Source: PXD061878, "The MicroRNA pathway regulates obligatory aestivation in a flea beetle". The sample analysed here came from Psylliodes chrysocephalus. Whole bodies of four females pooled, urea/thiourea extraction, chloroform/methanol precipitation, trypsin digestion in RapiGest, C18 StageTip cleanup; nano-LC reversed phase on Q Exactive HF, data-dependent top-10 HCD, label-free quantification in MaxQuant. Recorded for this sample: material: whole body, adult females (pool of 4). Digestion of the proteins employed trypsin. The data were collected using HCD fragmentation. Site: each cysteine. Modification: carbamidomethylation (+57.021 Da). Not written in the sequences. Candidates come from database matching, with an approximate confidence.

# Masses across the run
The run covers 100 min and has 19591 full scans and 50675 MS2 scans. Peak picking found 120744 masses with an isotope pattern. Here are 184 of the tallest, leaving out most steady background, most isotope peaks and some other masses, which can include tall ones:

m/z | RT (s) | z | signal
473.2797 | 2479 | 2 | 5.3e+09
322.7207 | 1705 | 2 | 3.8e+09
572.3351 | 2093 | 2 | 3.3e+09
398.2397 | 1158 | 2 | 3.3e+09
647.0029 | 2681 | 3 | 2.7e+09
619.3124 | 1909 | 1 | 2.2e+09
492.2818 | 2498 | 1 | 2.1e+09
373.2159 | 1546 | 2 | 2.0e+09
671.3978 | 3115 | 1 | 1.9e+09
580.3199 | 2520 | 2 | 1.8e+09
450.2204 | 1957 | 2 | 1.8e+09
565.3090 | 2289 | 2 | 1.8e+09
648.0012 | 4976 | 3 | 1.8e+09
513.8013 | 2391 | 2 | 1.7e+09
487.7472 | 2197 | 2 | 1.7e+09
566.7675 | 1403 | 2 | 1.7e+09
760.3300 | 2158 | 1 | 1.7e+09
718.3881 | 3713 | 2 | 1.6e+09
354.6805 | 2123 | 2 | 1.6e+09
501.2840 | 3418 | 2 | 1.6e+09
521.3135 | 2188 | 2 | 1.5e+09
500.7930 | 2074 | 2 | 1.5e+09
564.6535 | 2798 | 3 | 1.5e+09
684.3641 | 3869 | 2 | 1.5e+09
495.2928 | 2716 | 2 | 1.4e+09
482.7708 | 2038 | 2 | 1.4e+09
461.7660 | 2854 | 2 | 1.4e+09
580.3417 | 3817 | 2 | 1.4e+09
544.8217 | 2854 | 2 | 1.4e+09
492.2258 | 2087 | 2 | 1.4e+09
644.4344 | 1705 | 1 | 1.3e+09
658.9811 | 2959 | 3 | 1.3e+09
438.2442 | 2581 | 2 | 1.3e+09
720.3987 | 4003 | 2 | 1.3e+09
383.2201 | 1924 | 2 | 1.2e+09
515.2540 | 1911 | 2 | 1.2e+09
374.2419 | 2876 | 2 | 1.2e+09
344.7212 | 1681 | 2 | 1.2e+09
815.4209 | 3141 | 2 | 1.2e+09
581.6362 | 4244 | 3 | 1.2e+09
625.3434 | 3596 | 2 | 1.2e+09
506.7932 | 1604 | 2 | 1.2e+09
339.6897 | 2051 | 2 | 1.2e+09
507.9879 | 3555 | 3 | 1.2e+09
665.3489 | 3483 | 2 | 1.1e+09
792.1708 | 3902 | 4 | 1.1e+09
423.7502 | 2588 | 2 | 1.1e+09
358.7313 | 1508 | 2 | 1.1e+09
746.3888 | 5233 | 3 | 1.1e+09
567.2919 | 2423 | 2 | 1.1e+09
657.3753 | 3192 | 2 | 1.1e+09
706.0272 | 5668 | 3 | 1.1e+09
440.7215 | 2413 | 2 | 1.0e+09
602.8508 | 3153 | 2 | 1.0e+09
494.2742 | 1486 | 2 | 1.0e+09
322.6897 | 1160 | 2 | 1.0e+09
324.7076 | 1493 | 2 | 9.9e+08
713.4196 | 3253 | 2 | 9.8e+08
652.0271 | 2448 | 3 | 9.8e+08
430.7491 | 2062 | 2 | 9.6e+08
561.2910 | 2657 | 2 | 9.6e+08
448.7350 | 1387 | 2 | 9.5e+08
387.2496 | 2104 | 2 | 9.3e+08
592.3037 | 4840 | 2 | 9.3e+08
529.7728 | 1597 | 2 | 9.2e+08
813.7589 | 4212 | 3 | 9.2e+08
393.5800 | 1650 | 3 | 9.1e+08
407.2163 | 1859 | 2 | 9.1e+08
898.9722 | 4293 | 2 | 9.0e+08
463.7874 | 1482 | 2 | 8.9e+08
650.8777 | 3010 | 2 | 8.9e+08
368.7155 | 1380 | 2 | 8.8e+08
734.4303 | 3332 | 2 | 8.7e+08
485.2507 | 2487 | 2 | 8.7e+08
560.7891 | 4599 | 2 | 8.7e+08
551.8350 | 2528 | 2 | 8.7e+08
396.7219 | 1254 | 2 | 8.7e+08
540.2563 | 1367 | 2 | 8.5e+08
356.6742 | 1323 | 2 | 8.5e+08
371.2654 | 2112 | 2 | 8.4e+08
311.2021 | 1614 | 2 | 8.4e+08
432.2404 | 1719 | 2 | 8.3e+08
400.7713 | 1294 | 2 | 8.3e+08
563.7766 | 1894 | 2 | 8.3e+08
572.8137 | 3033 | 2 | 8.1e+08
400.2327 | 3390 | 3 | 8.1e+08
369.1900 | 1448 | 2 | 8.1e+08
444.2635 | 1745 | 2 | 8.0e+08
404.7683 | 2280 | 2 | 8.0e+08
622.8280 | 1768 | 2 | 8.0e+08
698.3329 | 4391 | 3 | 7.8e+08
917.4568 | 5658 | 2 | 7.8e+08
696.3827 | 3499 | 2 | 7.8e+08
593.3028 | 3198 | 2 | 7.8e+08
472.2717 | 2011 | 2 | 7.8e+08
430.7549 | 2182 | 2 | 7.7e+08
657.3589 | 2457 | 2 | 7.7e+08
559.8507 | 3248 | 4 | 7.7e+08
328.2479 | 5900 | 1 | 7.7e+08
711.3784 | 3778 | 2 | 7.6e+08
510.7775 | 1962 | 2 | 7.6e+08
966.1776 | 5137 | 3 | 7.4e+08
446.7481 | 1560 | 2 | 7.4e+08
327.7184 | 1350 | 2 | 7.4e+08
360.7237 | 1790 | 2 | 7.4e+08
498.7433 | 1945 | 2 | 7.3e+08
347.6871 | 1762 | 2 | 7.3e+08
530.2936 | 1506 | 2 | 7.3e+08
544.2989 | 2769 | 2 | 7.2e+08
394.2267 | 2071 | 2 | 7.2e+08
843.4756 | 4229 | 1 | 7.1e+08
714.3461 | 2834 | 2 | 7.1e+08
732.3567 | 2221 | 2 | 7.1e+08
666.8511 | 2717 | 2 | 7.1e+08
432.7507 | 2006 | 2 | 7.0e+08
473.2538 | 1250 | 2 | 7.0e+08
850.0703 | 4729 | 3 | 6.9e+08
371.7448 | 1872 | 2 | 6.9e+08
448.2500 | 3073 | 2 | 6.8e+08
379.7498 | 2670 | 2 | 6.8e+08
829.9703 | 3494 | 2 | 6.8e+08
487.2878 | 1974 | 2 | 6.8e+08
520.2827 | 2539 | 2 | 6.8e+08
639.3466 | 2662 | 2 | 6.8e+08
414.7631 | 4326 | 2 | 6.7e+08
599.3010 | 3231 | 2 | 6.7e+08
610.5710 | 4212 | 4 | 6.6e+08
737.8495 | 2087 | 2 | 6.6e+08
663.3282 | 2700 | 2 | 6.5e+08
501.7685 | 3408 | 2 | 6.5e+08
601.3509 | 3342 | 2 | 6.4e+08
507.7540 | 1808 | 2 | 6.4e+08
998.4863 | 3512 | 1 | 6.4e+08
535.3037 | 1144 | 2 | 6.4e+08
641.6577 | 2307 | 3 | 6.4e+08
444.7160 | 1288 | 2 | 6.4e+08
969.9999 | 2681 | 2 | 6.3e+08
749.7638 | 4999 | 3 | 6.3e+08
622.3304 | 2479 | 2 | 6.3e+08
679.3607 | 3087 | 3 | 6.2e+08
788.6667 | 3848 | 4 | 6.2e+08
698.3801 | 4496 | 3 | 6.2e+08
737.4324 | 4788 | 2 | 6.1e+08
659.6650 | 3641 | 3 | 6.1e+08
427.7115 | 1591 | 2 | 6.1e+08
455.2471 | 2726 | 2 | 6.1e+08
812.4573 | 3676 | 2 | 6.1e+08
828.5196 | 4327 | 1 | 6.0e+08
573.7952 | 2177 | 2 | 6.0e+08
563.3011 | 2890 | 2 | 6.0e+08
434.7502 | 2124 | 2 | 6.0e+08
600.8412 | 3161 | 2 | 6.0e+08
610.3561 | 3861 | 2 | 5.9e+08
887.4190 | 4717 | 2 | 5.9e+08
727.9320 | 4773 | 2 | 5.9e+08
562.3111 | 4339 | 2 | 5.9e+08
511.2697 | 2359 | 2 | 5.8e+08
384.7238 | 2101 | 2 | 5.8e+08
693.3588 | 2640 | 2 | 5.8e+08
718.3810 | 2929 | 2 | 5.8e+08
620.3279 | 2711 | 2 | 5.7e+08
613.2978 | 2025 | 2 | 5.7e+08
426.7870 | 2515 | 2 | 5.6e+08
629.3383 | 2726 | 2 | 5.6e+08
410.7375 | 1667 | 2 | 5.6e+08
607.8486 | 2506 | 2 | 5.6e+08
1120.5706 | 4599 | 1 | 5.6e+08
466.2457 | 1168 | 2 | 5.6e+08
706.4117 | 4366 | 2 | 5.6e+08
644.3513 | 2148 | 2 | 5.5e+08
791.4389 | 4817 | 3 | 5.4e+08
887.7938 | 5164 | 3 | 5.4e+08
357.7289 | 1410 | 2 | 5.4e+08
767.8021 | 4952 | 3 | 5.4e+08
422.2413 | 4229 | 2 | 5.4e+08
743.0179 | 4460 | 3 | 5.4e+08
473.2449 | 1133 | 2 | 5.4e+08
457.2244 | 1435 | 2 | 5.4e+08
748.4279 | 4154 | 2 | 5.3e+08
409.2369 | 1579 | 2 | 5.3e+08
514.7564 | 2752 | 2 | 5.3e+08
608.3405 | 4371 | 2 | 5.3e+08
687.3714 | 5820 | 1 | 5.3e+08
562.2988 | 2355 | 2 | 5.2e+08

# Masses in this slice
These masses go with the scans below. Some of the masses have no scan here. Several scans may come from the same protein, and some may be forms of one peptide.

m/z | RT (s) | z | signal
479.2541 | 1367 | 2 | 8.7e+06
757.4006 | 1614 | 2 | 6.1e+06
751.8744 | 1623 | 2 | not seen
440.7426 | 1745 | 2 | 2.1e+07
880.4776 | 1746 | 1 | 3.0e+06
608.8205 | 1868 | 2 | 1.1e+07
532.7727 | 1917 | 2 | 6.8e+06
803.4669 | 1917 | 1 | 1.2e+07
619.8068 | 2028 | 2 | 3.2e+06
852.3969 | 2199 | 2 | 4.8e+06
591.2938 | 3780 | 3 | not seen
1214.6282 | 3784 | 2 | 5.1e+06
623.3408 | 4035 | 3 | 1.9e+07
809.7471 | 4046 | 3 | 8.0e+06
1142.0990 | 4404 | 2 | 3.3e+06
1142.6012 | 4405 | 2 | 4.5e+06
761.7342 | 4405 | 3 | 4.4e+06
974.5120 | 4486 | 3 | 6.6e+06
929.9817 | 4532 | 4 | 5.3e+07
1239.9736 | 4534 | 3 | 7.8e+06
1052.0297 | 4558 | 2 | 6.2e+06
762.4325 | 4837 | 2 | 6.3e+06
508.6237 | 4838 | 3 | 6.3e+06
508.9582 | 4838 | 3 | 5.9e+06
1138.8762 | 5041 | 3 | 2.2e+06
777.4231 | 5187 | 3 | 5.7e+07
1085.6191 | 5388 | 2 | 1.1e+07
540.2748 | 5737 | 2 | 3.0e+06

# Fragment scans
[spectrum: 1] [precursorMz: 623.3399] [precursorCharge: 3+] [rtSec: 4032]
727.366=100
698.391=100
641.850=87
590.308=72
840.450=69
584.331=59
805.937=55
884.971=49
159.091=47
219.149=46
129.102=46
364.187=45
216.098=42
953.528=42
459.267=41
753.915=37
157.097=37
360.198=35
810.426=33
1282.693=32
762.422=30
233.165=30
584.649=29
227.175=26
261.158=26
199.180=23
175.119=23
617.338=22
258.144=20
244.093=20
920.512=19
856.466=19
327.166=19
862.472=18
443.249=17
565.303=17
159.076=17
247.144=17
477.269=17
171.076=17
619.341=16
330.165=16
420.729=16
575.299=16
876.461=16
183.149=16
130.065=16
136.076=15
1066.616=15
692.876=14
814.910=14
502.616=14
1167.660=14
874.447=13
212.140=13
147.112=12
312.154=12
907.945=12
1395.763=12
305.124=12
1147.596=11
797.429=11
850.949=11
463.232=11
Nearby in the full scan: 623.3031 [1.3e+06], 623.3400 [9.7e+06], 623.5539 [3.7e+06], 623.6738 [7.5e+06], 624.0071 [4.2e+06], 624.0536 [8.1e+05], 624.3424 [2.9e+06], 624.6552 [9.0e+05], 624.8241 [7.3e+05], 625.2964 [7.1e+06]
Annotated peaks: 129.10 (a2), 157.10 (b2), 159.08 (int(GT)), 175.12 (y1), 199.18 (int(LL-CO)), 216.10 (int(SQ)), 227.18 (int(LL)), 258.14 (b3), 312.15 (int(IDT-H2O)), 327.17 (b4-H2O), 330.17 (int(IDT)), 360.20 (y3), 364.19 (y6 2+), 420.73 (y7 2+), 443.25 (int(IDTL)), 459.27 (y4), 477.27 (y8 2+), 584.33 (y10 2+), 590.31 (y5), 617.34 (p-H2O 3+), 641.85 (y11 2+), 698.39 (y12 2+), 727.37 (y6), 753.92 (y13-NH3 2+), 762.42 (y13 2+), 797.43 (y14-NH3 2+), 805.94 (y14 2+), 840.45 (y7), 856.47 (y15 2+), 876.46 (y16-NH3 2+), 884.97 (y16 2+), 953.53 (y8), 1066.62 (y9), 1167.66 (y10), 1282.69 (y11)
Potential peptides:
- VGTSQIDTLLLHMVGQR | 99%

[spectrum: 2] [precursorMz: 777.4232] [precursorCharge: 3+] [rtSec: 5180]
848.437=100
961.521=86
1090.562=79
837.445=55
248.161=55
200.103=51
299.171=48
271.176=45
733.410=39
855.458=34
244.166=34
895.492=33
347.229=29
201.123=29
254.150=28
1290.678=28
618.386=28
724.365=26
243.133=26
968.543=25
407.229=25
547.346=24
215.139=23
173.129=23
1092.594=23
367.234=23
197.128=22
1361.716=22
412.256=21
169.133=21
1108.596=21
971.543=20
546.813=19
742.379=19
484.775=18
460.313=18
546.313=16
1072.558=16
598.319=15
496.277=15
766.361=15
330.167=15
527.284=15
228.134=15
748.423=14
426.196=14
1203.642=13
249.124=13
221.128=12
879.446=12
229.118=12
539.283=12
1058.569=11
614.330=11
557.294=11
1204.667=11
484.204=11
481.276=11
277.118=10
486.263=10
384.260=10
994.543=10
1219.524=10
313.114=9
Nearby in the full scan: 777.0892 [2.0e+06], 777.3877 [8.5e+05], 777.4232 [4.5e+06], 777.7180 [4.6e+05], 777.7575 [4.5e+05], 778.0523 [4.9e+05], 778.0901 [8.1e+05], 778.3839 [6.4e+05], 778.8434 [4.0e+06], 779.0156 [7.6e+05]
Annotated peaks: 173.13 (int(SI-CO)), 200.10 (b3), 201.12 (int(SI)), 215.14 (int(LE-CO)), 228.13 (int(GAV)), 229.12 (int(LD)), 243.13 (int(LE)), 248.16 (y2), 271.18 (a4), 299.17 (b4), 330.17 (int(SLE)), 347.23 (y3), 384.26 (a5), 412.26 (b5), 460.31 (y4), 527.28 (b6), 547.35 (y5), 598.32 (b7), 618.39 (y6), 724.37 (b9-H2O), 733.41 (y7), 742.38 (b9), 837.45 (b10-H2O), 848.44 (y8), 855.46 (b10), 961.52 (y9), 968.54 (b11), 1072.56 (y10-H2O), 1090.56 (y10), 1092.59 (y22-NH3 2+), 1108.60 (b13-H2O), 1203.64 (y11), 1290.68 (y12), 1361.72 (y13)
Potential peptides:
- AGAVLDAGSIIASLELDDASLVTK as its M+1 isotope | 99%

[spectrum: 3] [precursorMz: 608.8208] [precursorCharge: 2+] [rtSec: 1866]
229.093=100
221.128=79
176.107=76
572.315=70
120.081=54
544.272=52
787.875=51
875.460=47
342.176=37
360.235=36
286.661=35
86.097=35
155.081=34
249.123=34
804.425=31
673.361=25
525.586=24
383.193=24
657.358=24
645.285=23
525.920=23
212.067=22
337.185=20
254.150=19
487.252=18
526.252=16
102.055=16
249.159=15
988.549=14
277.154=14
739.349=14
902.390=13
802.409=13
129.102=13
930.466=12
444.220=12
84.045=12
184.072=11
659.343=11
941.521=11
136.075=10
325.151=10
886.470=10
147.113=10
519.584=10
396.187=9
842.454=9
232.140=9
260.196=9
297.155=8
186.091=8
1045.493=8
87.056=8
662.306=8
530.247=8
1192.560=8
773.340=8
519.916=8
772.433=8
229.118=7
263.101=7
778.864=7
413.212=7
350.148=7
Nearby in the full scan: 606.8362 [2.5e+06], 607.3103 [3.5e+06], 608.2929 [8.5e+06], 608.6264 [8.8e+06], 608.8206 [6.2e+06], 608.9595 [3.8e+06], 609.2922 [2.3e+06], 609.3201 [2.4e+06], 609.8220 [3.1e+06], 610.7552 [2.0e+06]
Annotated peaks: 84.05 (E-H2O immonium), 86.10 (L/I immonium), 87.06 (a1), 102.06 (E immonium), 120.08 (F immonium), 129.10 (y1-H2O), 147.11 (y1), 212.07 (b2-NH3), 229.09 (b2), 325.15 (b3-NH3), 342.18 (b3), 396.19 (b4-NH3), 413.21 (b4), 487.25 (y4), 544.27 (y5), 657.36 (y6), 673.36 (b6), 804.43 (y7), 875.46 (y8), 988.55 (y9)
Potential peptides:
- NNIAFIGPNEK | 99%

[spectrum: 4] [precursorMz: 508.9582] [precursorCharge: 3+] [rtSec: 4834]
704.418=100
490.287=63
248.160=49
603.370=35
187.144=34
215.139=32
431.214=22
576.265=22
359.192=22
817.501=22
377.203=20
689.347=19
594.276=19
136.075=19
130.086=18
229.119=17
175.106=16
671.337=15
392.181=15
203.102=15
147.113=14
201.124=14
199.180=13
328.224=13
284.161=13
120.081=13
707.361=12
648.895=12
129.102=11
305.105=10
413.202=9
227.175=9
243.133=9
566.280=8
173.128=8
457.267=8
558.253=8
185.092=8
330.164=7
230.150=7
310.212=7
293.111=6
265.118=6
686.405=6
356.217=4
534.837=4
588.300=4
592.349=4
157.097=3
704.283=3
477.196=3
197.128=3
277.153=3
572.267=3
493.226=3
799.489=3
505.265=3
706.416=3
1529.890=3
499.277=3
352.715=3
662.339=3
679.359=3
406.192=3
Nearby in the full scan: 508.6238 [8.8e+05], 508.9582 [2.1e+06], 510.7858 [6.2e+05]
Annotated peaks: 129.10 (y1-H2O), 130.09 (y1-NH3), 136.08 (Y immonium), 147.11 (y1), 173.13 (int(TV-CO)), 175.11 (a2), 185.09 (b2-H2O), 187.14 (int(IT-CO)), 197.13 (int(IT-H2O)), 199.18 (int(LI-CO)), 201.12 (int(TV)), 203.10 (b2), 215.14 (int(IT)), 227.18 (int(LI)), 229.12 (int(VE)), 230.15 (y2-H2O), 243.13 (int(LE)), 248.16 (y2), 265.12 (int(EY-CO)), 277.15 (int(YL)), 284.16 (b3-H2O), 293.11 (int(EY)), 310.21 (int(LIT-H2O)), 328.22 (int(LIT)), 330.16 (int(TVE)), 352.72 (y6 2+), 356.22 (int(LLE)), 359.19 (y3-H2O), 377.20 (y3), 392.18 (int(VEY)), 413.20 (b4-H2O), 431.21 (b4), 457.27 (int(TLLE)), 490.29 (y4), 493.23 (int(TVEY)), 505.27 (int(VEYL)), 566.28 (a5), 576.27 (b5-H2O), 594.28 (b5), 603.37 (y5), 686.41 (y6-H2O), 689.35 (b6-H2O), 704.42 (y6), 707.36 (b6), 799.49 (y7-H2O), 817.50 (y7)
Potential peptides:
- TTVEYLITLLETK as its M+1 isotope | 99%

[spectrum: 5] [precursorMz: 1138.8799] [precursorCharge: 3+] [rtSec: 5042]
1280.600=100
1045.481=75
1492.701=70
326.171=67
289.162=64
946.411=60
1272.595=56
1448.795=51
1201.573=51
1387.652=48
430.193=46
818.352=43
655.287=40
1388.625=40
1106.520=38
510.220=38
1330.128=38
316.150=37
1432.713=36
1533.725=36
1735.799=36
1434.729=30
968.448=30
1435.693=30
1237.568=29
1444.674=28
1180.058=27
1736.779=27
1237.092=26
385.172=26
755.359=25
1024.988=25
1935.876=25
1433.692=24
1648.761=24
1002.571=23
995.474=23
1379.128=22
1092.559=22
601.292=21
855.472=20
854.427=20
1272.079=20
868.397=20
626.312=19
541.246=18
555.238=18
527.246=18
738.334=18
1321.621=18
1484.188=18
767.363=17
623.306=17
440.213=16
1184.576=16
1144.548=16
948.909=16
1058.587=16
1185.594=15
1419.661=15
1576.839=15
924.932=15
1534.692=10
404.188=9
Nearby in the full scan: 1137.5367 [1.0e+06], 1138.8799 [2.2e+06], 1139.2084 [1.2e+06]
Annotated peaks: 289.16 (y2), 316.15 (b3), 326.17 (int(PLD)), 404.19 (y3), 430.19 (b4), 440.21 (int(IDNP)), 510.22 (b5-NH3), 527.25 (b5), 541.25 (y4), 601.29 (y10 2+), 623.31 (b6-NH3), 626.31 (int(PLDVSN)), 655.29 (y5), 738.33 (b7-NH3), 755.36 (b7), 767.36 (y13 2+), 818.35 (y6), 854.43 (b8), 868.40 (y15 2+), 924.93 (y16 2+), 946.41 (y7), 968.45 (y17 2+), 1024.99 (y18 2+), 1045.48 (y8), 1106.52 (y19 2+), 1144.55 (y9), 1180.06 (y20 2+), 1184.58 (b11-H2O), 1201.57 (y10), 1237.09 (y21 2+), 1272.08 (y22-NH3 2+), 1272.60 (y11), 1280.60 (y22 2+), 1321.62 (y23-NH3 2+), 1330.13 (y23 2+), 1379.13 (y24-NH3 2+), 1387.65 (y24 2+), 1419.66 (y12), 1435.69 (y25-NH3 2+), 1484.19 (y26-NH3 2+), 1492.70 (y26 2+), 1533.73 (y13), 1648.76 (y14), 1735.80 (y15), 1935.88 (y17)
Potential peptides:
- SIDNPLDVSNFYLSLSDNFAGVVQYNHDNR as its M+1 isotope | 99%

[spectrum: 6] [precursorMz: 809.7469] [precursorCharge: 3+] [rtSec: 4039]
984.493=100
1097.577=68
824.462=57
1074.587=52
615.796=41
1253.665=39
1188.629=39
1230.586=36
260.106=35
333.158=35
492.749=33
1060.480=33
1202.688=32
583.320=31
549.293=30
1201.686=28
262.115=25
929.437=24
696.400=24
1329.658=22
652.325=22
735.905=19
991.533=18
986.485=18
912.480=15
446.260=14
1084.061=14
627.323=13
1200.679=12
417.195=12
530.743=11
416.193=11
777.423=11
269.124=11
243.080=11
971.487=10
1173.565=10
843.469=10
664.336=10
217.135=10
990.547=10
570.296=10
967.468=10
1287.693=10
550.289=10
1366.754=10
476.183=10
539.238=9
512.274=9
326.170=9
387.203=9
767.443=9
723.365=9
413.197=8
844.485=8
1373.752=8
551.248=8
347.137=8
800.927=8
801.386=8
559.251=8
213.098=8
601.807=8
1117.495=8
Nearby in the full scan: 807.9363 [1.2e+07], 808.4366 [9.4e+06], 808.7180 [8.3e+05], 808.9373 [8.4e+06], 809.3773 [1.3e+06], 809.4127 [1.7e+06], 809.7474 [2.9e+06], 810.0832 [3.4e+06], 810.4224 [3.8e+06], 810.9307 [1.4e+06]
Annotated peaks: 243.08 (b2-NH3), 260.11 (b2), 326.17 (int(PDI)), 347.14 (b3), 446.26 (y4), 476.18 (b4), 492.75 (y9 2+), 530.74 (b9 2+), 549.29 (y10 2+), 570.30 (int(PDIML)), 583.32 (y5), 615.80 (b11 2+), 696.40 (y6), 767.44 (y7), 824.46 (y8), 929.44 (b8), 967.47 (y9-NH3), 984.49 (y9), 1060.48 (b9), 1084.06 (y20 2+), 1097.58 (y10), 1173.57 (b10), 1230.59 (b11), 1253.67 (y12), 1329.66 (b12), 1366.75 (y13)
Potential peptides:
- MQSEKPDIMLGVICGALHIADK as its M+1 isotope | 99%

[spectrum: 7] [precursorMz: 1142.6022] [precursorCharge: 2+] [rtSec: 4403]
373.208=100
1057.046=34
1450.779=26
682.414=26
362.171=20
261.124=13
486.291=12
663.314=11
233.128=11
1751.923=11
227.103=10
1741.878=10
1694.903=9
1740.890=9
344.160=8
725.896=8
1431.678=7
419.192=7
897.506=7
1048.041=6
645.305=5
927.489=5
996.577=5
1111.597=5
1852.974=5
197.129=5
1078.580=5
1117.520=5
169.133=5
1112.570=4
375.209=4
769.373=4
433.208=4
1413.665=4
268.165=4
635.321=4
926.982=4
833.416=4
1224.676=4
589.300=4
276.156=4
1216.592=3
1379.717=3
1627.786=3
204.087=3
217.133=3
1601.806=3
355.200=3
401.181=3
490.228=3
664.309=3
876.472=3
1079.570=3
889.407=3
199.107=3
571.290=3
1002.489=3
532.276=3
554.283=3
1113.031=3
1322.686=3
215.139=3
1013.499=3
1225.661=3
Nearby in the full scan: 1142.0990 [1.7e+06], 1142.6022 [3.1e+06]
Annotated peaks: 169.13 (int(VP-CO)), 197.13 (int(VP)), 199.11 (int(PE-CO)), 227.10 (int(PE)), 233.13 (int(PY-CO)), 261.12 (int(PY)), 268.17 (b3), 276.16 (y2), 344.16 (int(PYT-H2O)), 355.20 (y3-H2O), 362.17 (int(PYT)), 373.21 (y3), 419.19 (int(PYTG)), 486.29 (y4), 532.28 (b5), 554.28 (int(PELDV)), 571.29 (b6-H2O), 589.30 (b6), 663.31 (int(PYTGPF)), 682.41 (y6), 725.90 (y13 2+), 833.42 (b8), 876.47 (y16 2+), 897.51 (y8), 926.98 (y17 2+), 927.49 (y17 2+ isotope), 996.58 (y9), 1048.04 (y19-H2O 2+), 1057.05 (y19 2+), 1111.60 (y10), 1224.68 (y11), 1450.78 (y13), 1601.81 (b15), 1694.90 (y15), 1751.92 (y16), 1852.97 (y17)
Potential peptides:
- AVPYTGPFPELDVSQPVIPEK as its M+1 isotope | 99%

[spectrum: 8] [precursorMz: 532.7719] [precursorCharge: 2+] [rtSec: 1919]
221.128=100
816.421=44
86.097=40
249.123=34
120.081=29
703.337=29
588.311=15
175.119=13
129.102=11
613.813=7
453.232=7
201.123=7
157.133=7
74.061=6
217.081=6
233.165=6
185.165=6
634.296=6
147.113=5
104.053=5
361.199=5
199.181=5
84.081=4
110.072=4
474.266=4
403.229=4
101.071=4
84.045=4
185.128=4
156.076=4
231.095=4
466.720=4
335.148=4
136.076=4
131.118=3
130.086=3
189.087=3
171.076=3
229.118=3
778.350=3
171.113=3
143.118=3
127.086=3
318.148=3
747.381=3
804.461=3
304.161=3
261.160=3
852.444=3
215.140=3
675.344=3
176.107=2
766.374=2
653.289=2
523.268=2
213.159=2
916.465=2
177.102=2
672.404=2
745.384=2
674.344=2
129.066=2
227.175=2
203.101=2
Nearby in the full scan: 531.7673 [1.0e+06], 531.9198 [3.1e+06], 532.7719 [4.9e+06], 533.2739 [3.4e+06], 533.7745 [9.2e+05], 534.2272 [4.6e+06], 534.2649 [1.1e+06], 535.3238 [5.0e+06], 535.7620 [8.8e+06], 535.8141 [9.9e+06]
Annotated peaks: 74.06 (a1), 84.05 (E-H2O immonium), 86.10 (L/I immonium), 120.08 (F immonium), 143.12 (int(AV-CO)), 171.11 (int(AV)), 175.12 (y1), 201.12 (int(LD-CO)), 221.13 (a2), 229.12 (int(LD)), 233.17 (int(FL-CO)), 249.12 (b2), 261.16 (int(FL)), 304.16 (y2), 403.23 (y3), 474.27 (y4), 588.31 (y5), 703.34 (y6), 816.42 (y7)
Potential peptides:
- TFLDNAVER | 99%

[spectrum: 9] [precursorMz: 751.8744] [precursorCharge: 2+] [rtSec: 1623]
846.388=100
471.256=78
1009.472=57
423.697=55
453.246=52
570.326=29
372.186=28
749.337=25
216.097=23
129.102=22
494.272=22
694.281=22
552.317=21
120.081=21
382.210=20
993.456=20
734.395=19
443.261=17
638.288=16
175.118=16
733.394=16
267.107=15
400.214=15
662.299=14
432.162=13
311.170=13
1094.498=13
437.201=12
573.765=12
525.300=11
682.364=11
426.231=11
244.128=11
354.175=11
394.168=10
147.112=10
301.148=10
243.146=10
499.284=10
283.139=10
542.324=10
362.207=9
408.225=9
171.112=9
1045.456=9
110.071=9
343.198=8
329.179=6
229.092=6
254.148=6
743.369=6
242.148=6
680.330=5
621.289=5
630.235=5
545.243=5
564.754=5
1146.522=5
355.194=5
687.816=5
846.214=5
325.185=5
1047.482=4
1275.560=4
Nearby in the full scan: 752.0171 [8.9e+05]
Annotated peaks: 110.07 (H immonium), 120.08 (F immonium), 175.12 (y1), 494.27 (b4), 564.75 (y10-H2O 2+), 573.77 (y10 2+), 638.29 (y11 2+), 682.36 (y6), 687.82 (y12 2+), 743.37 (p-NH3 2+), 1009.47 (y9), 1146.52 (y10), 1275.56 (y11)
Potential peptides:
- KVEHPDDFAAAFR | 99%

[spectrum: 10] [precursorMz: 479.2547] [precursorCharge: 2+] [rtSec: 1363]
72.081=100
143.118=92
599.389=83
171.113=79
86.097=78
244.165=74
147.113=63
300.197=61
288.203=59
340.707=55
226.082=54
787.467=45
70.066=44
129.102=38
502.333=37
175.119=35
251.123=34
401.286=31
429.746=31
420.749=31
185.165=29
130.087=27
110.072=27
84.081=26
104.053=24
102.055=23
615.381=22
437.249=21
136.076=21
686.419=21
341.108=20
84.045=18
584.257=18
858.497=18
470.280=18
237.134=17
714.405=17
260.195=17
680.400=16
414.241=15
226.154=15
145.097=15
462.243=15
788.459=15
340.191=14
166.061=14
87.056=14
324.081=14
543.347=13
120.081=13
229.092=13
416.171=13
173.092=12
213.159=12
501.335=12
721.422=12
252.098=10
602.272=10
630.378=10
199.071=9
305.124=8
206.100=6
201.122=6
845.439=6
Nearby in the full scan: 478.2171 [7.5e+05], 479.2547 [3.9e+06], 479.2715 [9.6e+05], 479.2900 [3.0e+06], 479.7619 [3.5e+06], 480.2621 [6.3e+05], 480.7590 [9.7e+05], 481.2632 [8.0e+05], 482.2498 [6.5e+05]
Annotated peaks: 70.07 (P immonium), 84.05 (E-H2O immonium), 86.10 (L/I immonium), 87.06 (N immonium), 102.06 (a1), 175.12 (y1), 226.08 (b2-H2O), 288.20 (y2), 300.20 (y5 2+), 341.11 (b3-H2O), 401.29 (y3), 502.33 (y4), 599.39 (y5), 714.41 (y6)
Potential peptides:
- ENDPTILR | 99%
Another precursor seems to contribute: VATANQLLK/2 at m/z 479.29, with 147.11 (y1), 171.11 (b2), 260.20 (y2), 501.34 (y4), 615.38 (y5), 686.42 (y6), 787.47 (y7), 858.50 (y8)

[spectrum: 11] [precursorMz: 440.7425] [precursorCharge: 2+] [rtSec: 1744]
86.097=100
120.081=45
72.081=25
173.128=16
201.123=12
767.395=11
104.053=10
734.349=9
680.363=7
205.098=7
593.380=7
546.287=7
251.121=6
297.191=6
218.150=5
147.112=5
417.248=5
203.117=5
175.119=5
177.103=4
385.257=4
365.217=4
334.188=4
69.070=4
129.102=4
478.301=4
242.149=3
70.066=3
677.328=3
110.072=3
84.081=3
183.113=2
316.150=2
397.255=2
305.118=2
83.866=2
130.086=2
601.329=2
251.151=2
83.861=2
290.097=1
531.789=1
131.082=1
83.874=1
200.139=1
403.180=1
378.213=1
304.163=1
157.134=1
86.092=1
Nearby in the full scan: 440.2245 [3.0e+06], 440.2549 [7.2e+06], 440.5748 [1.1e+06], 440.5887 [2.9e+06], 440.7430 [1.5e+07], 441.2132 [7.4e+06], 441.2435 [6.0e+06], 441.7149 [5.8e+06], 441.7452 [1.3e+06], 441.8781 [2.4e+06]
Annotated peaks: 84.08 (K-NH3 immonium), 86.10 (L/I immonium), 120.08 (F immonium), 129.10 (y1-H2O), 130.09 (y1-NH3), 147.11 (y1), 173.13 (a2), 183.11 (b2-H2O), 200.14 (y2-H2O), 201.12 (b2), 218.15 (y2), 290.10 (int(SSD)), 316.15 (int(SDL)), 365.22 (y3), 403.18 (b4), 478.30 (y4), 680.36 (y6), 767.40 (y7)
Potential peptides:
- ISSDLFAK | 99%

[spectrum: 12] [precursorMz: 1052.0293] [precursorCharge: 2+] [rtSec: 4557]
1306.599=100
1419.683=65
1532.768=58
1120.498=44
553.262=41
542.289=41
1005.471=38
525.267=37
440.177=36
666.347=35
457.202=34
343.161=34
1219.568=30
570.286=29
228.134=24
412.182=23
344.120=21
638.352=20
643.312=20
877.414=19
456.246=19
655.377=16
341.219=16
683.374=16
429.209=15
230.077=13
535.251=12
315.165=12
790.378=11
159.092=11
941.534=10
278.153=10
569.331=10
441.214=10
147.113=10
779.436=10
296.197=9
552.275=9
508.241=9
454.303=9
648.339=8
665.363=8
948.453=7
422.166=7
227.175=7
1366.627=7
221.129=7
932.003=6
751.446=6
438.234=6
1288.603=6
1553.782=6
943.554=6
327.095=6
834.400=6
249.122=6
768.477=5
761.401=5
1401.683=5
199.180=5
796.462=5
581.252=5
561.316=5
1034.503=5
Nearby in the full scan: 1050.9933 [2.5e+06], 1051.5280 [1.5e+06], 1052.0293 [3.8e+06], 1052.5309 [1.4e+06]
Annotated peaks: 147.11 (y1), 199.18 (int(IL-CO)), 221.13 (int(FT-CO)), 227.18 (int(IL)), 228.13 (b2), 230.08 (int(ND)), 249.12 (int(FT)), 278.15 (y2), 315.17 (a3), 341.22 (int(GGIL)), 343.16 (b3), 344.12 (int(NDGG)), 429.21 (a5), 440.18 (b5-NH3), 441.21 (y3), 457.20 (b5), 542.29 (a6), 552.28 (b6-H2O), 553.26 (b6-NH3), 570.29 (b6), 643.31 (y5), 655.38 (a7), 665.36 (b7-H2O), 666.35 (b7-NH3), 683.37 (b7), 779.44 (b8-NH3), 790.38 (y6), 796.46 (b8), 877.41 (y7), 948.45 (y8), 1005.47 (y9), 1120.50 (y10), 1219.57 (y11), 1306.60 (y12), 1401.68 (y13-H2O), 1419.68 (y13), 1532.77 (y14)
Potential peptides:
- LNDGGILLSVDGASFTTYMK as its M+1 isotope | 99%

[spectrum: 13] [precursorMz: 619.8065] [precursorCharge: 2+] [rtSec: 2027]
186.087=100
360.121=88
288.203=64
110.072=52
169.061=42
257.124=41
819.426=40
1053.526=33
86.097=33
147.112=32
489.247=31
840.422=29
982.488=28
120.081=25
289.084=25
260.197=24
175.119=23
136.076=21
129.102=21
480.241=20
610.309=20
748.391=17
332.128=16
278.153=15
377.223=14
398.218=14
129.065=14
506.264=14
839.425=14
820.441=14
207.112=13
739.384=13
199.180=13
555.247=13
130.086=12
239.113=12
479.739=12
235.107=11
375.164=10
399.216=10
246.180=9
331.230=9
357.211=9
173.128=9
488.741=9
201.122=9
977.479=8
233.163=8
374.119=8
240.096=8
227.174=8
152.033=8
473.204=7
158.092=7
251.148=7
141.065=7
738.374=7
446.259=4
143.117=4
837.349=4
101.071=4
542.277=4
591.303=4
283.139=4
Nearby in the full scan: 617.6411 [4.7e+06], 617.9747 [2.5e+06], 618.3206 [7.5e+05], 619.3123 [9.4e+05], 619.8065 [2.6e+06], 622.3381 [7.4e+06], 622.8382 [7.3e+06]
Annotated peaks: 86.10 (L/I immonium), 101.07 (Q immonium), 129.10 (y1-H2O), 130.09 (y1-NH3), 136.08 (Y immonium), 147.11 (y1), 158.09 (a2), 169.06 (b2-NH3), 186.09 (b2), 207.11 (int(AY-CO)), 235.11 (int(AY)), 239.11 (b3-H2O), 240.10 (b3-NH3), 257.12 (b3), 278.15 (y2), 377.22 (y3), 506.26 (y4), 748.39 (y6), 819.43 (y7), 982.49 (y8), 1053.53 (y9)
Potential peptides:
- GQAYAEIEVMK | 99%

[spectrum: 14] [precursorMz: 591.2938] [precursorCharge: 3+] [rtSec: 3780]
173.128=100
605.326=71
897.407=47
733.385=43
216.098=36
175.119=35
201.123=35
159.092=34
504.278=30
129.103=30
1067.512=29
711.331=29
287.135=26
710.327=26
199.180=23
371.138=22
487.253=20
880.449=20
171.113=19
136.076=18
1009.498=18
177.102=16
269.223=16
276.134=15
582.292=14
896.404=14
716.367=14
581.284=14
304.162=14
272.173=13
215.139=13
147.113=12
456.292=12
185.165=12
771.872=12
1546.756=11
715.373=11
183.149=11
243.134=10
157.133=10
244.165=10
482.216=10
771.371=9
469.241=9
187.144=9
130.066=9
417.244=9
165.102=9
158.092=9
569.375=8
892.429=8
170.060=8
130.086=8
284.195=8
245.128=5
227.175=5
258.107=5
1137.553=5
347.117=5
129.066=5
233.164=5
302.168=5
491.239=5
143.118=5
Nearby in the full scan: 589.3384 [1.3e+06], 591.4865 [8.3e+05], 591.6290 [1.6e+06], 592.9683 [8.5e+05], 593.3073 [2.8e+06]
Annotated peaks: 158.09 (y1-NH3), 173.13 (a2), 175.12 (y1), 187.14 (int(IT-CO)), 201.12 (b2), 215.14 (int(IT)), 216.10 (int(TN)), 243.13 (int(LE)), 258.11 (int(QE)), 276.13 (int(FQ)), 287.14 (y2-NH3), 302.17 (b3), 304.16 (y2), 417.24 (y3), 469.24 (b5-H2O), 487.25 (b5), 504.28 (y4), 605.33 (y5), 715.37 (y6-H2O), 733.39 (y6), 880.45 (y7), 1009.50 (y8), 1137.55 (y9)
Potential peptides:
- SITNAFQEFQTSLER as its M+1 isotope | 99%

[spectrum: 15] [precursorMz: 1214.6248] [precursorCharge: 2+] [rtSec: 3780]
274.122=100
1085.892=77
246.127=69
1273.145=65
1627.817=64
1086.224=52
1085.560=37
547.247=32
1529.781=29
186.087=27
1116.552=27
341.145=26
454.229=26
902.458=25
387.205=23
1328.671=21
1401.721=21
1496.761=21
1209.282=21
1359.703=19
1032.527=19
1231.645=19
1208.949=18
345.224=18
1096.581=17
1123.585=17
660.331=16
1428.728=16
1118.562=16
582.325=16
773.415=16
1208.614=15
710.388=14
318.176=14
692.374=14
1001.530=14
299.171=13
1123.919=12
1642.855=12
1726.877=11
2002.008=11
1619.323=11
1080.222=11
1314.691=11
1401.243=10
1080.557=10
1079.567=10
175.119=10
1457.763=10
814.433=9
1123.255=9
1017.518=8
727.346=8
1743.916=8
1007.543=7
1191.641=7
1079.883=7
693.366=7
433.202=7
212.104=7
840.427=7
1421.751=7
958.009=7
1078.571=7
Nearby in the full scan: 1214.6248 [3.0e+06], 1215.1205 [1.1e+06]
Annotated peaks: 186.09 (b2), 299.17 (b3), 318.18 (y3), 433.20 (y4), 547.25 (y5), 660.33 (y6), 773.42 (y7), 902.46 (y8), 1001.53 (y9), 1116.55 (y10), 1314.69 (y12), 1428.73 (y13), 1529.78 (y14), 1642.86 (y15), 1726.88 (y16-NH3), 1743.92 (y16), 2002.01 (y19)
Potential peptides:
- GQIQGSNTLTNVVDVELINDGNK | 99%

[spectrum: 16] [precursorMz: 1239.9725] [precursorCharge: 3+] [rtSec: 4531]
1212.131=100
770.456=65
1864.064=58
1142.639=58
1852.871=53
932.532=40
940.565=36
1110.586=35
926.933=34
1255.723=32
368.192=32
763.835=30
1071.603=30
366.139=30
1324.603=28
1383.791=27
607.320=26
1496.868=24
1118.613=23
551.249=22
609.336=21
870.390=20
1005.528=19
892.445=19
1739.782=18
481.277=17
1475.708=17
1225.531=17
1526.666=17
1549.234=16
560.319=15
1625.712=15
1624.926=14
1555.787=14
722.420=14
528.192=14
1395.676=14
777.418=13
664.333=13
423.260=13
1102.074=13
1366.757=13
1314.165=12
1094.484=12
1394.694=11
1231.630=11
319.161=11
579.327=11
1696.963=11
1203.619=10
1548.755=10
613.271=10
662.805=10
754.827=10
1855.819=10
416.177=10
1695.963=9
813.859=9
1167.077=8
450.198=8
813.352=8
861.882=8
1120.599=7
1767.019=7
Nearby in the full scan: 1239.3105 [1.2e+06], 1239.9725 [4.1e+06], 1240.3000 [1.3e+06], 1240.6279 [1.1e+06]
Annotated peaks: 368.19 (int(PAAQ)), 416.18 (int(SDVN)), 423.26 (y3), 481.28 (int(PAAQL)), 560.32 (y4), 579.33 (a5), 607.32 (b5), 609.34 (int(PAAQLQ)), 613.27 (b10 2+), 662.81 (b11 2+), 754.83 (b13-H2O 2+), 763.84 (b13 2+), 770.46 (y6), 861.88 (b15-NH3 2+), 870.39 (b15 2+), 926.93 (b16 2+), 932.53 (y17 2+), 940.57 (y8), 1071.60 (y9), 1142.64 (y10), 1167.08 (b21 2+), 1225.53 (b10), 1255.72 (y11), 1324.60 (b11), 1366.76 (y12-NH3), 1383.79 (y12), 1496.87 (y13), 1526.67 (b13), 1624.93 (y14), 1695.96 (y15), 1696.96 (y15 isotope), 1739.78 (b15), 1852.87 (b16), 1864.06 (y17)
Potential peptides:
- LQVEHPCTEMVSDVNLPAAQLQIAMGLPLHYIK as its M+2 isotope | 99%

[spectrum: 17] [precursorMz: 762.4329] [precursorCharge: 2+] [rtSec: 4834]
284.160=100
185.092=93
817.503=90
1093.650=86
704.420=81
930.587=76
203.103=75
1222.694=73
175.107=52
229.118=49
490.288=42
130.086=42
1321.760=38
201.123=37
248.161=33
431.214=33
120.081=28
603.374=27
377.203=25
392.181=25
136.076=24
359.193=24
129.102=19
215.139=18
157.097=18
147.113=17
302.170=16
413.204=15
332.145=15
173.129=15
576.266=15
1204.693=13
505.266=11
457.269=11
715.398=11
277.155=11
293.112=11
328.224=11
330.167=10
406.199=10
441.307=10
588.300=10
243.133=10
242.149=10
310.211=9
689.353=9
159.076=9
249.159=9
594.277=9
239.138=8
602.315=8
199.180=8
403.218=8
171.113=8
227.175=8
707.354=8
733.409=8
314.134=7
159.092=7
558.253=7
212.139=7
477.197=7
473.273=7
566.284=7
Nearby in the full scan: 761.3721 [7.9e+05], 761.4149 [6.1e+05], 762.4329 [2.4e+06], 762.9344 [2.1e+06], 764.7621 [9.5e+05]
Annotated peaks: 129.10 (y1-H2O), 130.09 (y1-NH3), 136.08 (Y immonium), 147.11 (y1), 173.13 (int(TV-CO)), 175.11 (a2), 185.09 (b2-H2O), 199.18 (int(LI-CO)), 201.12 (int(TV)), 203.10 (b2), 215.14 (int(IT)), 227.18 (int(LI)), 229.12 (int(VE)), 243.13 (int(LE)), 248.16 (y2), 249.16 (int(YL-CO)), 277.16 (int(YL)), 284.16 (b3-H2O), 293.11 (int(EY)), 302.17 (b3), 310.21 (int(LIT-H2O)), 328.22 (int(LIT)), 330.17 (int(TVE)), 359.19 (y3-H2O), 377.20 (y3), 392.18 (int(VEY)), 403.22 (a4), 406.20 (int(EYL)), 413.20 (b4-H2O), 431.21 (b4), 441.31 (int(LITL)), 457.27 (int(TLLE)), 490.29 (y4), 505.27 (int(VEYL)), 566.28 (a5), 576.27 (b5-H2O), 594.28 (b5), 603.37 (y5), 689.35 (b6-H2O), 704.42 (y6), 817.50 (y7), 930.59 (y8), 1093.65 (y9), 1204.69 (y10-H2O), 1222.69 (y10), 1321.76 (y11)
Potential peptides:
- TTVEYLITLLETK | 99%

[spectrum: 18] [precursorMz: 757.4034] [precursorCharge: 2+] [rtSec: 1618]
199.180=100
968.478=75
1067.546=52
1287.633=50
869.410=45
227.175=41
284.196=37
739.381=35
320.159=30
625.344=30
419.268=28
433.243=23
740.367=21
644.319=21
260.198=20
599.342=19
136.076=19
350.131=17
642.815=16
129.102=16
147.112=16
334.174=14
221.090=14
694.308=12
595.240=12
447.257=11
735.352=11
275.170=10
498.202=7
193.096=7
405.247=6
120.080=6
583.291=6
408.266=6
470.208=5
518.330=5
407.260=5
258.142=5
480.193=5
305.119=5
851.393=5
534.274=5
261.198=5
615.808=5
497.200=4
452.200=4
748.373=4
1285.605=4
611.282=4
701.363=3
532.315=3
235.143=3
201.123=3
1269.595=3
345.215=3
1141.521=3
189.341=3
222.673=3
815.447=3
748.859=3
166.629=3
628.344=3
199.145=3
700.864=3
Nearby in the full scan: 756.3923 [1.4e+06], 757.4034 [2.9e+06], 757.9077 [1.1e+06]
Annotated peaks: 129.10 (y1-H2O), 136.08 (Y immonium), 147.11 (y1), 193.10 (int(GY-CO)), 199.15 (int(VV)), 199.18 (a2), 221.09 (int(GY)), 227.18 (b2), 258.14 (y2-NH3), 275.17 (y2), 284.20 (b3), 320.16 (int(GYV)), 334.17 (int(IGY)), 419.27 (a4), 433.24 (int(IGYV)), 447.26 (b4), 534.27 (y10 2+), 615.81 (y11 2+), 625.34 (y6), 644.32 (y12 2+), 700.86 (y13 2+), 701.36 (y13 2+ isotope), 740.37 (y7), 851.39 (y8-H2O), 869.41 (y8), 968.48 (y9), 1067.55 (y10), 1287.63 (y12)
Potential peptides:
- LIGYVVEDGGHVQK | 99%

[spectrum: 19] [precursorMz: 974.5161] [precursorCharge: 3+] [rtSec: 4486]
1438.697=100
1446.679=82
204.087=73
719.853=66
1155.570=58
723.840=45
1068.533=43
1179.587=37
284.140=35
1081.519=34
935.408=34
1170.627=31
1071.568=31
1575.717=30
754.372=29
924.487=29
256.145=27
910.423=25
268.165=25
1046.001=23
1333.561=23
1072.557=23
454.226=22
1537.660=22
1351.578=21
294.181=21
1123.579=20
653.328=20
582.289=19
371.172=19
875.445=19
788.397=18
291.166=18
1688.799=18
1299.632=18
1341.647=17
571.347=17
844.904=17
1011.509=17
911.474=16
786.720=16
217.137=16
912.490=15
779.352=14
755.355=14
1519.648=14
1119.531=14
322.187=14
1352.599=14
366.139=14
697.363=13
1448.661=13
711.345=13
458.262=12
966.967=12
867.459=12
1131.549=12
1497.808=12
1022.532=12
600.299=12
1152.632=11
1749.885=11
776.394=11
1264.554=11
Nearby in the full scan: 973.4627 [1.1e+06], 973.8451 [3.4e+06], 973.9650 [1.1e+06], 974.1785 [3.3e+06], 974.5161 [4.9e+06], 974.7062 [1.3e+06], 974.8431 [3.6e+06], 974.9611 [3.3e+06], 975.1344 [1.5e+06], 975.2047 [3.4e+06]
Annotated peaks: 291.17 (y3), 371.17 (int(PWS)), 454.23 (y4), 571.35 (b6), 582.29 (y5), 653.33 (y6), 711.35 (y14-NH3 2+), 719.85 (y14 2+), 754.37 (y7), 776.39 (y15 2+), 867.46 (y8), 875.45 (y17 2+), 924.49 (y9), 1011.51 (y10), 1068.53 (y11), 1071.57 (b11), 1152.63 (b12-H2O), 1155.57 (y12), 1170.63 (b12), 1341.65 (y13), 1438.70 (y14), 1749.89 (y17)
Potential peptides:
- IASSLVAQTAEVPTLPWSGSGLTAQYSGK as its M+2 isotope | 90%

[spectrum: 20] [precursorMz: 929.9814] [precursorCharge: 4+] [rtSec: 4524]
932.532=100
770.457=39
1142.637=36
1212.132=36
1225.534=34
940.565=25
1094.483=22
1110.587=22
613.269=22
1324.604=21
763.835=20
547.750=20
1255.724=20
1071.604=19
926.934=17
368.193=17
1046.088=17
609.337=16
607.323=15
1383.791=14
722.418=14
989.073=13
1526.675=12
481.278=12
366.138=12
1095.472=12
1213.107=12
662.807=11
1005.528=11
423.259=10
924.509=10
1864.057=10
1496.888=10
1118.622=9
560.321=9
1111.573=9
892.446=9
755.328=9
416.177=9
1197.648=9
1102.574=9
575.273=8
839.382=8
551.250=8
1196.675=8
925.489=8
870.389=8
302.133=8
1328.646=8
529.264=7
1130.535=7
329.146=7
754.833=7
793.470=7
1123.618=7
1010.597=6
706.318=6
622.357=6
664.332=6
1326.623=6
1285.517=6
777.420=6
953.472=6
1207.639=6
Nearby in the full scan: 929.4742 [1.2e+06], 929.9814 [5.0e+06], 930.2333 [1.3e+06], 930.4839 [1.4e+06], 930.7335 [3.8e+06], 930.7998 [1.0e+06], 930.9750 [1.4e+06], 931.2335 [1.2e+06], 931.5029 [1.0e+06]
Annotated peaks: 302.13 (int(VSD)), 329.15 (int(DVN)), 368.19 (int(PAAQ)), 416.18 (int(SDVN)), 423.26 (y3), 481.28 (int(PAAQL)), 547.75 (b9 2+), 560.32 (y4), 607.32 (b5), 609.34 (int(PAAQLQ)), 613.27 (b10 2+), 662.81 (b11 2+), 706.32 (b12 2+), 754.83 (b13-H2O 2+), 755.33 (b13-NH3 2+), 763.84 (b13 2+), 770.46 (y6), 870.39 (b15 2+), 925.49 (p-NH3 4+), 926.93 (b16 2+), 932.53 (y17 2+), 940.57 (y8), 989.07 (y18 2+), 1046.09 (y19 2+), 1071.60 (y9), 1094.48 (b9), 1142.64 (y10), 1196.68 (y22 2+), 1225.53 (b10), 1255.72 (y11), 1324.60 (b11), 1383.79 (y12), 1496.89 (y13), 1526.68 (b13), 1864.06 (y17)
Potential peptides:
- LQVEHPCTEMVSDVNLPAAQLQIAMGLPLHYIK as its M+1 isotope | 99%

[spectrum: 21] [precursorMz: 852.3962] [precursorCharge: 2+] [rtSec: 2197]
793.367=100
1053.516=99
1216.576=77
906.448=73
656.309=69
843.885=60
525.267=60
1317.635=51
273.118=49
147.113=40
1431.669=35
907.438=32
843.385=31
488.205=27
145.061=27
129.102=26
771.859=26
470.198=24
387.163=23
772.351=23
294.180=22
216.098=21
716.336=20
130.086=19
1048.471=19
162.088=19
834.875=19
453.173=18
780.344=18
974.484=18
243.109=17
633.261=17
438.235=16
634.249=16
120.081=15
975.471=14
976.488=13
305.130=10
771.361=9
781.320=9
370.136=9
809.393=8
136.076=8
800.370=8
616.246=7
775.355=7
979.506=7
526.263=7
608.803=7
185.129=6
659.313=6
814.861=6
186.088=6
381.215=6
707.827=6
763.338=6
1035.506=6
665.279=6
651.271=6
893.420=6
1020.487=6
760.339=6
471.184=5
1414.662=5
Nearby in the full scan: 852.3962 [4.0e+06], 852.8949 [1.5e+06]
Annotated peaks: 120.08 (F immonium), 129.10 (y1-H2O), 130.09 (y1-NH3), 136.08 (Y immonium), 145.06 (b2), 147.11 (y1), 186.09 (int(GQ)), 216.10 (int(NT)), 243.11 (int(QN)), 273.12 (b3), 294.18 (y2), 370.14 (b4-NH3), 381.22 (y3), 387.16 (b4), 438.24 (y4), 470.20 (b5-H2O), 471.18 (b5-NH3), 488.21 (b5), 525.27 (y5), 608.80 (y10 2+), 633.26 (b6-H2O), 634.25 (b6-NH3), 651.27 (b6), 656.31 (y6), 659.31 (y11 2+), 707.83 (y12-NH3 2+), 716.34 (y12 2+), 771.36 (y13-H2O 2+), 771.86 (y13-NH3 2+), 775.36 (y7-H2O), 780.34 (b7-H2O), 781.32 (b7-NH3), 793.37 (y7), 800.37 (y14-NH3 2+), 843.39 (p-H2O 2+), 843.89 (p-NH3 2+), 893.42 (b8-H2O), 906.45 (y8), 1020.49 (a9), 1035.51 (y9-H2O), 1048.47 (b9), 1053.52 (y9), 1216.58 (y10), 1317.64 (y11), 1414.66 (y12-NH3), 1431.67 (y12)
Potential peptides:
- SGQNTYFLHMSGSFK | 99%

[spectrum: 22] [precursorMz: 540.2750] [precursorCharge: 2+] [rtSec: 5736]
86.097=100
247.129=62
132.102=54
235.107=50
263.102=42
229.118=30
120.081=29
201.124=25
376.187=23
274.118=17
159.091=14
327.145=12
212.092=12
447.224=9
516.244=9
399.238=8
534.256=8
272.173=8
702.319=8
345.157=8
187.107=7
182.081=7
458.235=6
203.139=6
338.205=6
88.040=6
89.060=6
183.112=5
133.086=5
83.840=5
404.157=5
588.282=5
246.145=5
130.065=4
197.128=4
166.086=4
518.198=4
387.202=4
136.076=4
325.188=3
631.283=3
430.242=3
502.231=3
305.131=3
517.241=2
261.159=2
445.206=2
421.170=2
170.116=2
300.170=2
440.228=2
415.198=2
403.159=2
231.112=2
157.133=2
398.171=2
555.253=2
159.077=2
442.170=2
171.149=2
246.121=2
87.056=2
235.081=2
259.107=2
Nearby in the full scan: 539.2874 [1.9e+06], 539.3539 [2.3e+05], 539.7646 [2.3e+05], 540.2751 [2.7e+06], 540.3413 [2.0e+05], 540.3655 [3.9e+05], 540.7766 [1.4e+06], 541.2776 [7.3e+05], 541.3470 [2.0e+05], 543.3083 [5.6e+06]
Annotated peaks: 86.10 (L/I immonium), 88.04 (a1), 120.08 (F immonium), 132.10 (y1), 159.08 (int(AS)), 159.09 (W immonium), 229.12 (y2-H2O), 235.11 (a2), 247.13 (y2), 261.16 (int(FI)), 263.10 (b2), 274.12 (int(SW)), 300.17 (int(WI)), 327.15 (int(ASW-H2O)), 345.16 (int(ASW)), 376.19 (b3), 387.20 (int(SWI)), 415.20 (int(WID)), 447.22 (b4), 502.23 (int(SWID)), 516.24 (b5-H2O), 534.26 (b5), 702.32 (b6-H2O)
Potential peptides:
- DFIASWIDL | 85%

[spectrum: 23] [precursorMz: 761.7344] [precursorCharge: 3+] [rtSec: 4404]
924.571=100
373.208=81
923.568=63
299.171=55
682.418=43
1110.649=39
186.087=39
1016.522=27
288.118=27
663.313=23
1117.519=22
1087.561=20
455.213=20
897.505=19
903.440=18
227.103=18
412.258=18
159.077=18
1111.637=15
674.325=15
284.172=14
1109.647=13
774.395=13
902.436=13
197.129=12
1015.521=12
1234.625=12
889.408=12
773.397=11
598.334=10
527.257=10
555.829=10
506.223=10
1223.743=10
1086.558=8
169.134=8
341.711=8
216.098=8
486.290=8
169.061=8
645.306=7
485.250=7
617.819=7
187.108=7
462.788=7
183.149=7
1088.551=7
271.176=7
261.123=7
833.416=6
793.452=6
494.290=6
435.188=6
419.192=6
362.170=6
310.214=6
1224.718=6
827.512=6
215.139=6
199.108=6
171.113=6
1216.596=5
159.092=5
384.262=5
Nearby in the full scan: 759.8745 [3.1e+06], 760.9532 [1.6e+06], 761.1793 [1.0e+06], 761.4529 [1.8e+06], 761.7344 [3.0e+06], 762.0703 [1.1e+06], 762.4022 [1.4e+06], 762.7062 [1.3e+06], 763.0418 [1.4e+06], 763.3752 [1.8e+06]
Annotated peaks: 171.11 (b2), 187.11 (y3 2+), 341.71 (y6 2+), 373.21 (y3), 486.29 (y4), 682.42 (y6), 793.45 (y7-NH3), 833.42 (b8), 897.51 (y8)
Potential peptides:
- AVPYTGPFPELDVSQPVIPEK | 90%
Another precursor seems to contribute: ANIIWPGLSAPIIR/2 at m/z 760.95, with 186.09 (b2), 299.17 (b3), 412.26 (b4), 598.33 (b5), 923.57 (y9), 1109.65 (y10)

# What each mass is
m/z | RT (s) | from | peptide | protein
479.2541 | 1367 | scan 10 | ENDPTILR | Acetyl-CoA carboxylase (A0A9P0CJ11)
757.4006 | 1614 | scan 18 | LIGYVVEDGGHVQK | Acetyl-CoA carboxylase (A0A9P0CJ11)
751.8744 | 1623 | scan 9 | KVEHPDDFAAAFR | Acetyl-CoA carboxylase (A0A9P0CJ11)
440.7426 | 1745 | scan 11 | ISSDLFAK | Acetyl-CoA carboxylase (A0A9P0CJ11)
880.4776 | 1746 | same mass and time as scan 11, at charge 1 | ISSDLFAK | Acetyl-CoA carboxylase (A0A9P0CJ11)
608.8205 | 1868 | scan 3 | NNIAFIGPNEK | Acetyl-CoA carboxylase (A0A9P0CJ11)
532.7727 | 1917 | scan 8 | TFLDNAVER | Serine protease K12H4.7 (A0A9P0CIB4)
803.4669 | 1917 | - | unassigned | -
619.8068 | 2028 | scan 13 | GQAYAEIEVMK | Acetyl-CoA carboxylase (A0A9P0CJ11)
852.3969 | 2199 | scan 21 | SGQNTYFLHMSGSFK | Acetyl-CoA carboxylase (A0A9P0CJ11)
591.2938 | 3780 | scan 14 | SITNAFQEFQTSLER as its M+1 isotope | Acetyl-CoA carboxylase (A0A9P0CJ11)
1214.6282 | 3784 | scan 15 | GQIQGSNTLTNVVDVELINDGNK | Acetyl-CoA carboxylase (A0A9P0CJ11)
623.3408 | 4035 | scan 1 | VGTSQIDTLLLHMVGQR | Serine protease K12H4.7 (A0A9P0CIB4)
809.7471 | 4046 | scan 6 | MQSEKPDIMLGVICGALHIADK as its M+1 isotope | Acetyl-CoA carboxylase (A0A9P0CJ11)
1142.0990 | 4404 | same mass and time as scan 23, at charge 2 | AVPYTGPFPELDVSQPVIPEK | Acetyl-CoA carboxylase (A0A9P0CJ11)
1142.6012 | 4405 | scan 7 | AVPYTGPFPELDVSQPVIPEK as its M+1 isotope | Acetyl-CoA carboxylase (A0A9P0CJ11)
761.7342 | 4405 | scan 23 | AVPYTGPFPELDVSQPVIPEK | Acetyl-CoA carboxylase (A0A9P0CJ11)
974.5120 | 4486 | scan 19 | IASSLVAQTAEVPTLPWSGSGLTAQYSGK as its M+2 isotope | Acetyl-CoA carboxylase (A0A9P0CJ11)
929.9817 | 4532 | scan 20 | LQVEHPCTEMVSDVNLPAAQLQIAMGLPLHYIK as its M+1 isotope | Acetyl-CoA carboxylase (A0A9P0CJ11)
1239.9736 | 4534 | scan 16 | LQVEHPCTEMVSDVNLPAAQLQIAMGLPLHYIK as its M+2 isotope | Acetyl-CoA carboxylase (A0A9P0CJ11)
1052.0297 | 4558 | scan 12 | LNDGGILLSVDGASFTTYMK as its M+1 isotope | Acetyl-CoA carboxylase (A0A9P0CJ11)
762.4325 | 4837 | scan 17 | TTVEYLITLLETK | Acetyl-CoA carboxylase (A0A9P0CJ11)
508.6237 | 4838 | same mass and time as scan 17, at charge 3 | TTVEYLITLLETK | Acetyl-CoA carboxylase (A0A9P0CJ11)
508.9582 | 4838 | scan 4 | TTVEYLITLLETK as its M+1 isotope | Acetyl-CoA carboxylase (A0A9P0CJ11)
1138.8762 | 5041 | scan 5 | SIDNPLDVSNFYLSLSDNFAGVVQYNHDNR as its M+1 isotope | Serine protease K12H4.7 (A0A9P0CIB4)
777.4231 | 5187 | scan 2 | AGAVLDAGSIIASLELDDASLVTK as its M+1 isotope | Acetyl-CoA carboxylase (A0A9P0CJ11)
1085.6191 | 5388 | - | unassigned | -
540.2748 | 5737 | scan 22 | DFIASWIDL | Serine protease K12H4.7 (A0A9P0CIB4)

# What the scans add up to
- Scans 1, 5, 8 and 22: 4 peptides of Serine protease K12H4.7 (PSYICH_LOCUS3289, A0A9P0CIB4). These scans cover residues 231-247, 262-291, 408-416 and 488-496 of its 496 residues.
- Scans 2, 3, 4, 6, 7, 9, 10, 11, 12, 13, 14, 15, 16, 17, 18, 19, 20, 21 and 23: 16 peptides of Acetyl-CoA carboxylase (PSYICH_LOCUS350, A0A9P0CJ11). These scans cover residues 302-312, 321-349, 353-360, 395-407, 514-546, 661-673, 693-752, 760-774, 781-800, 820-827, 834-858 and 877-921 of its 2444 residues.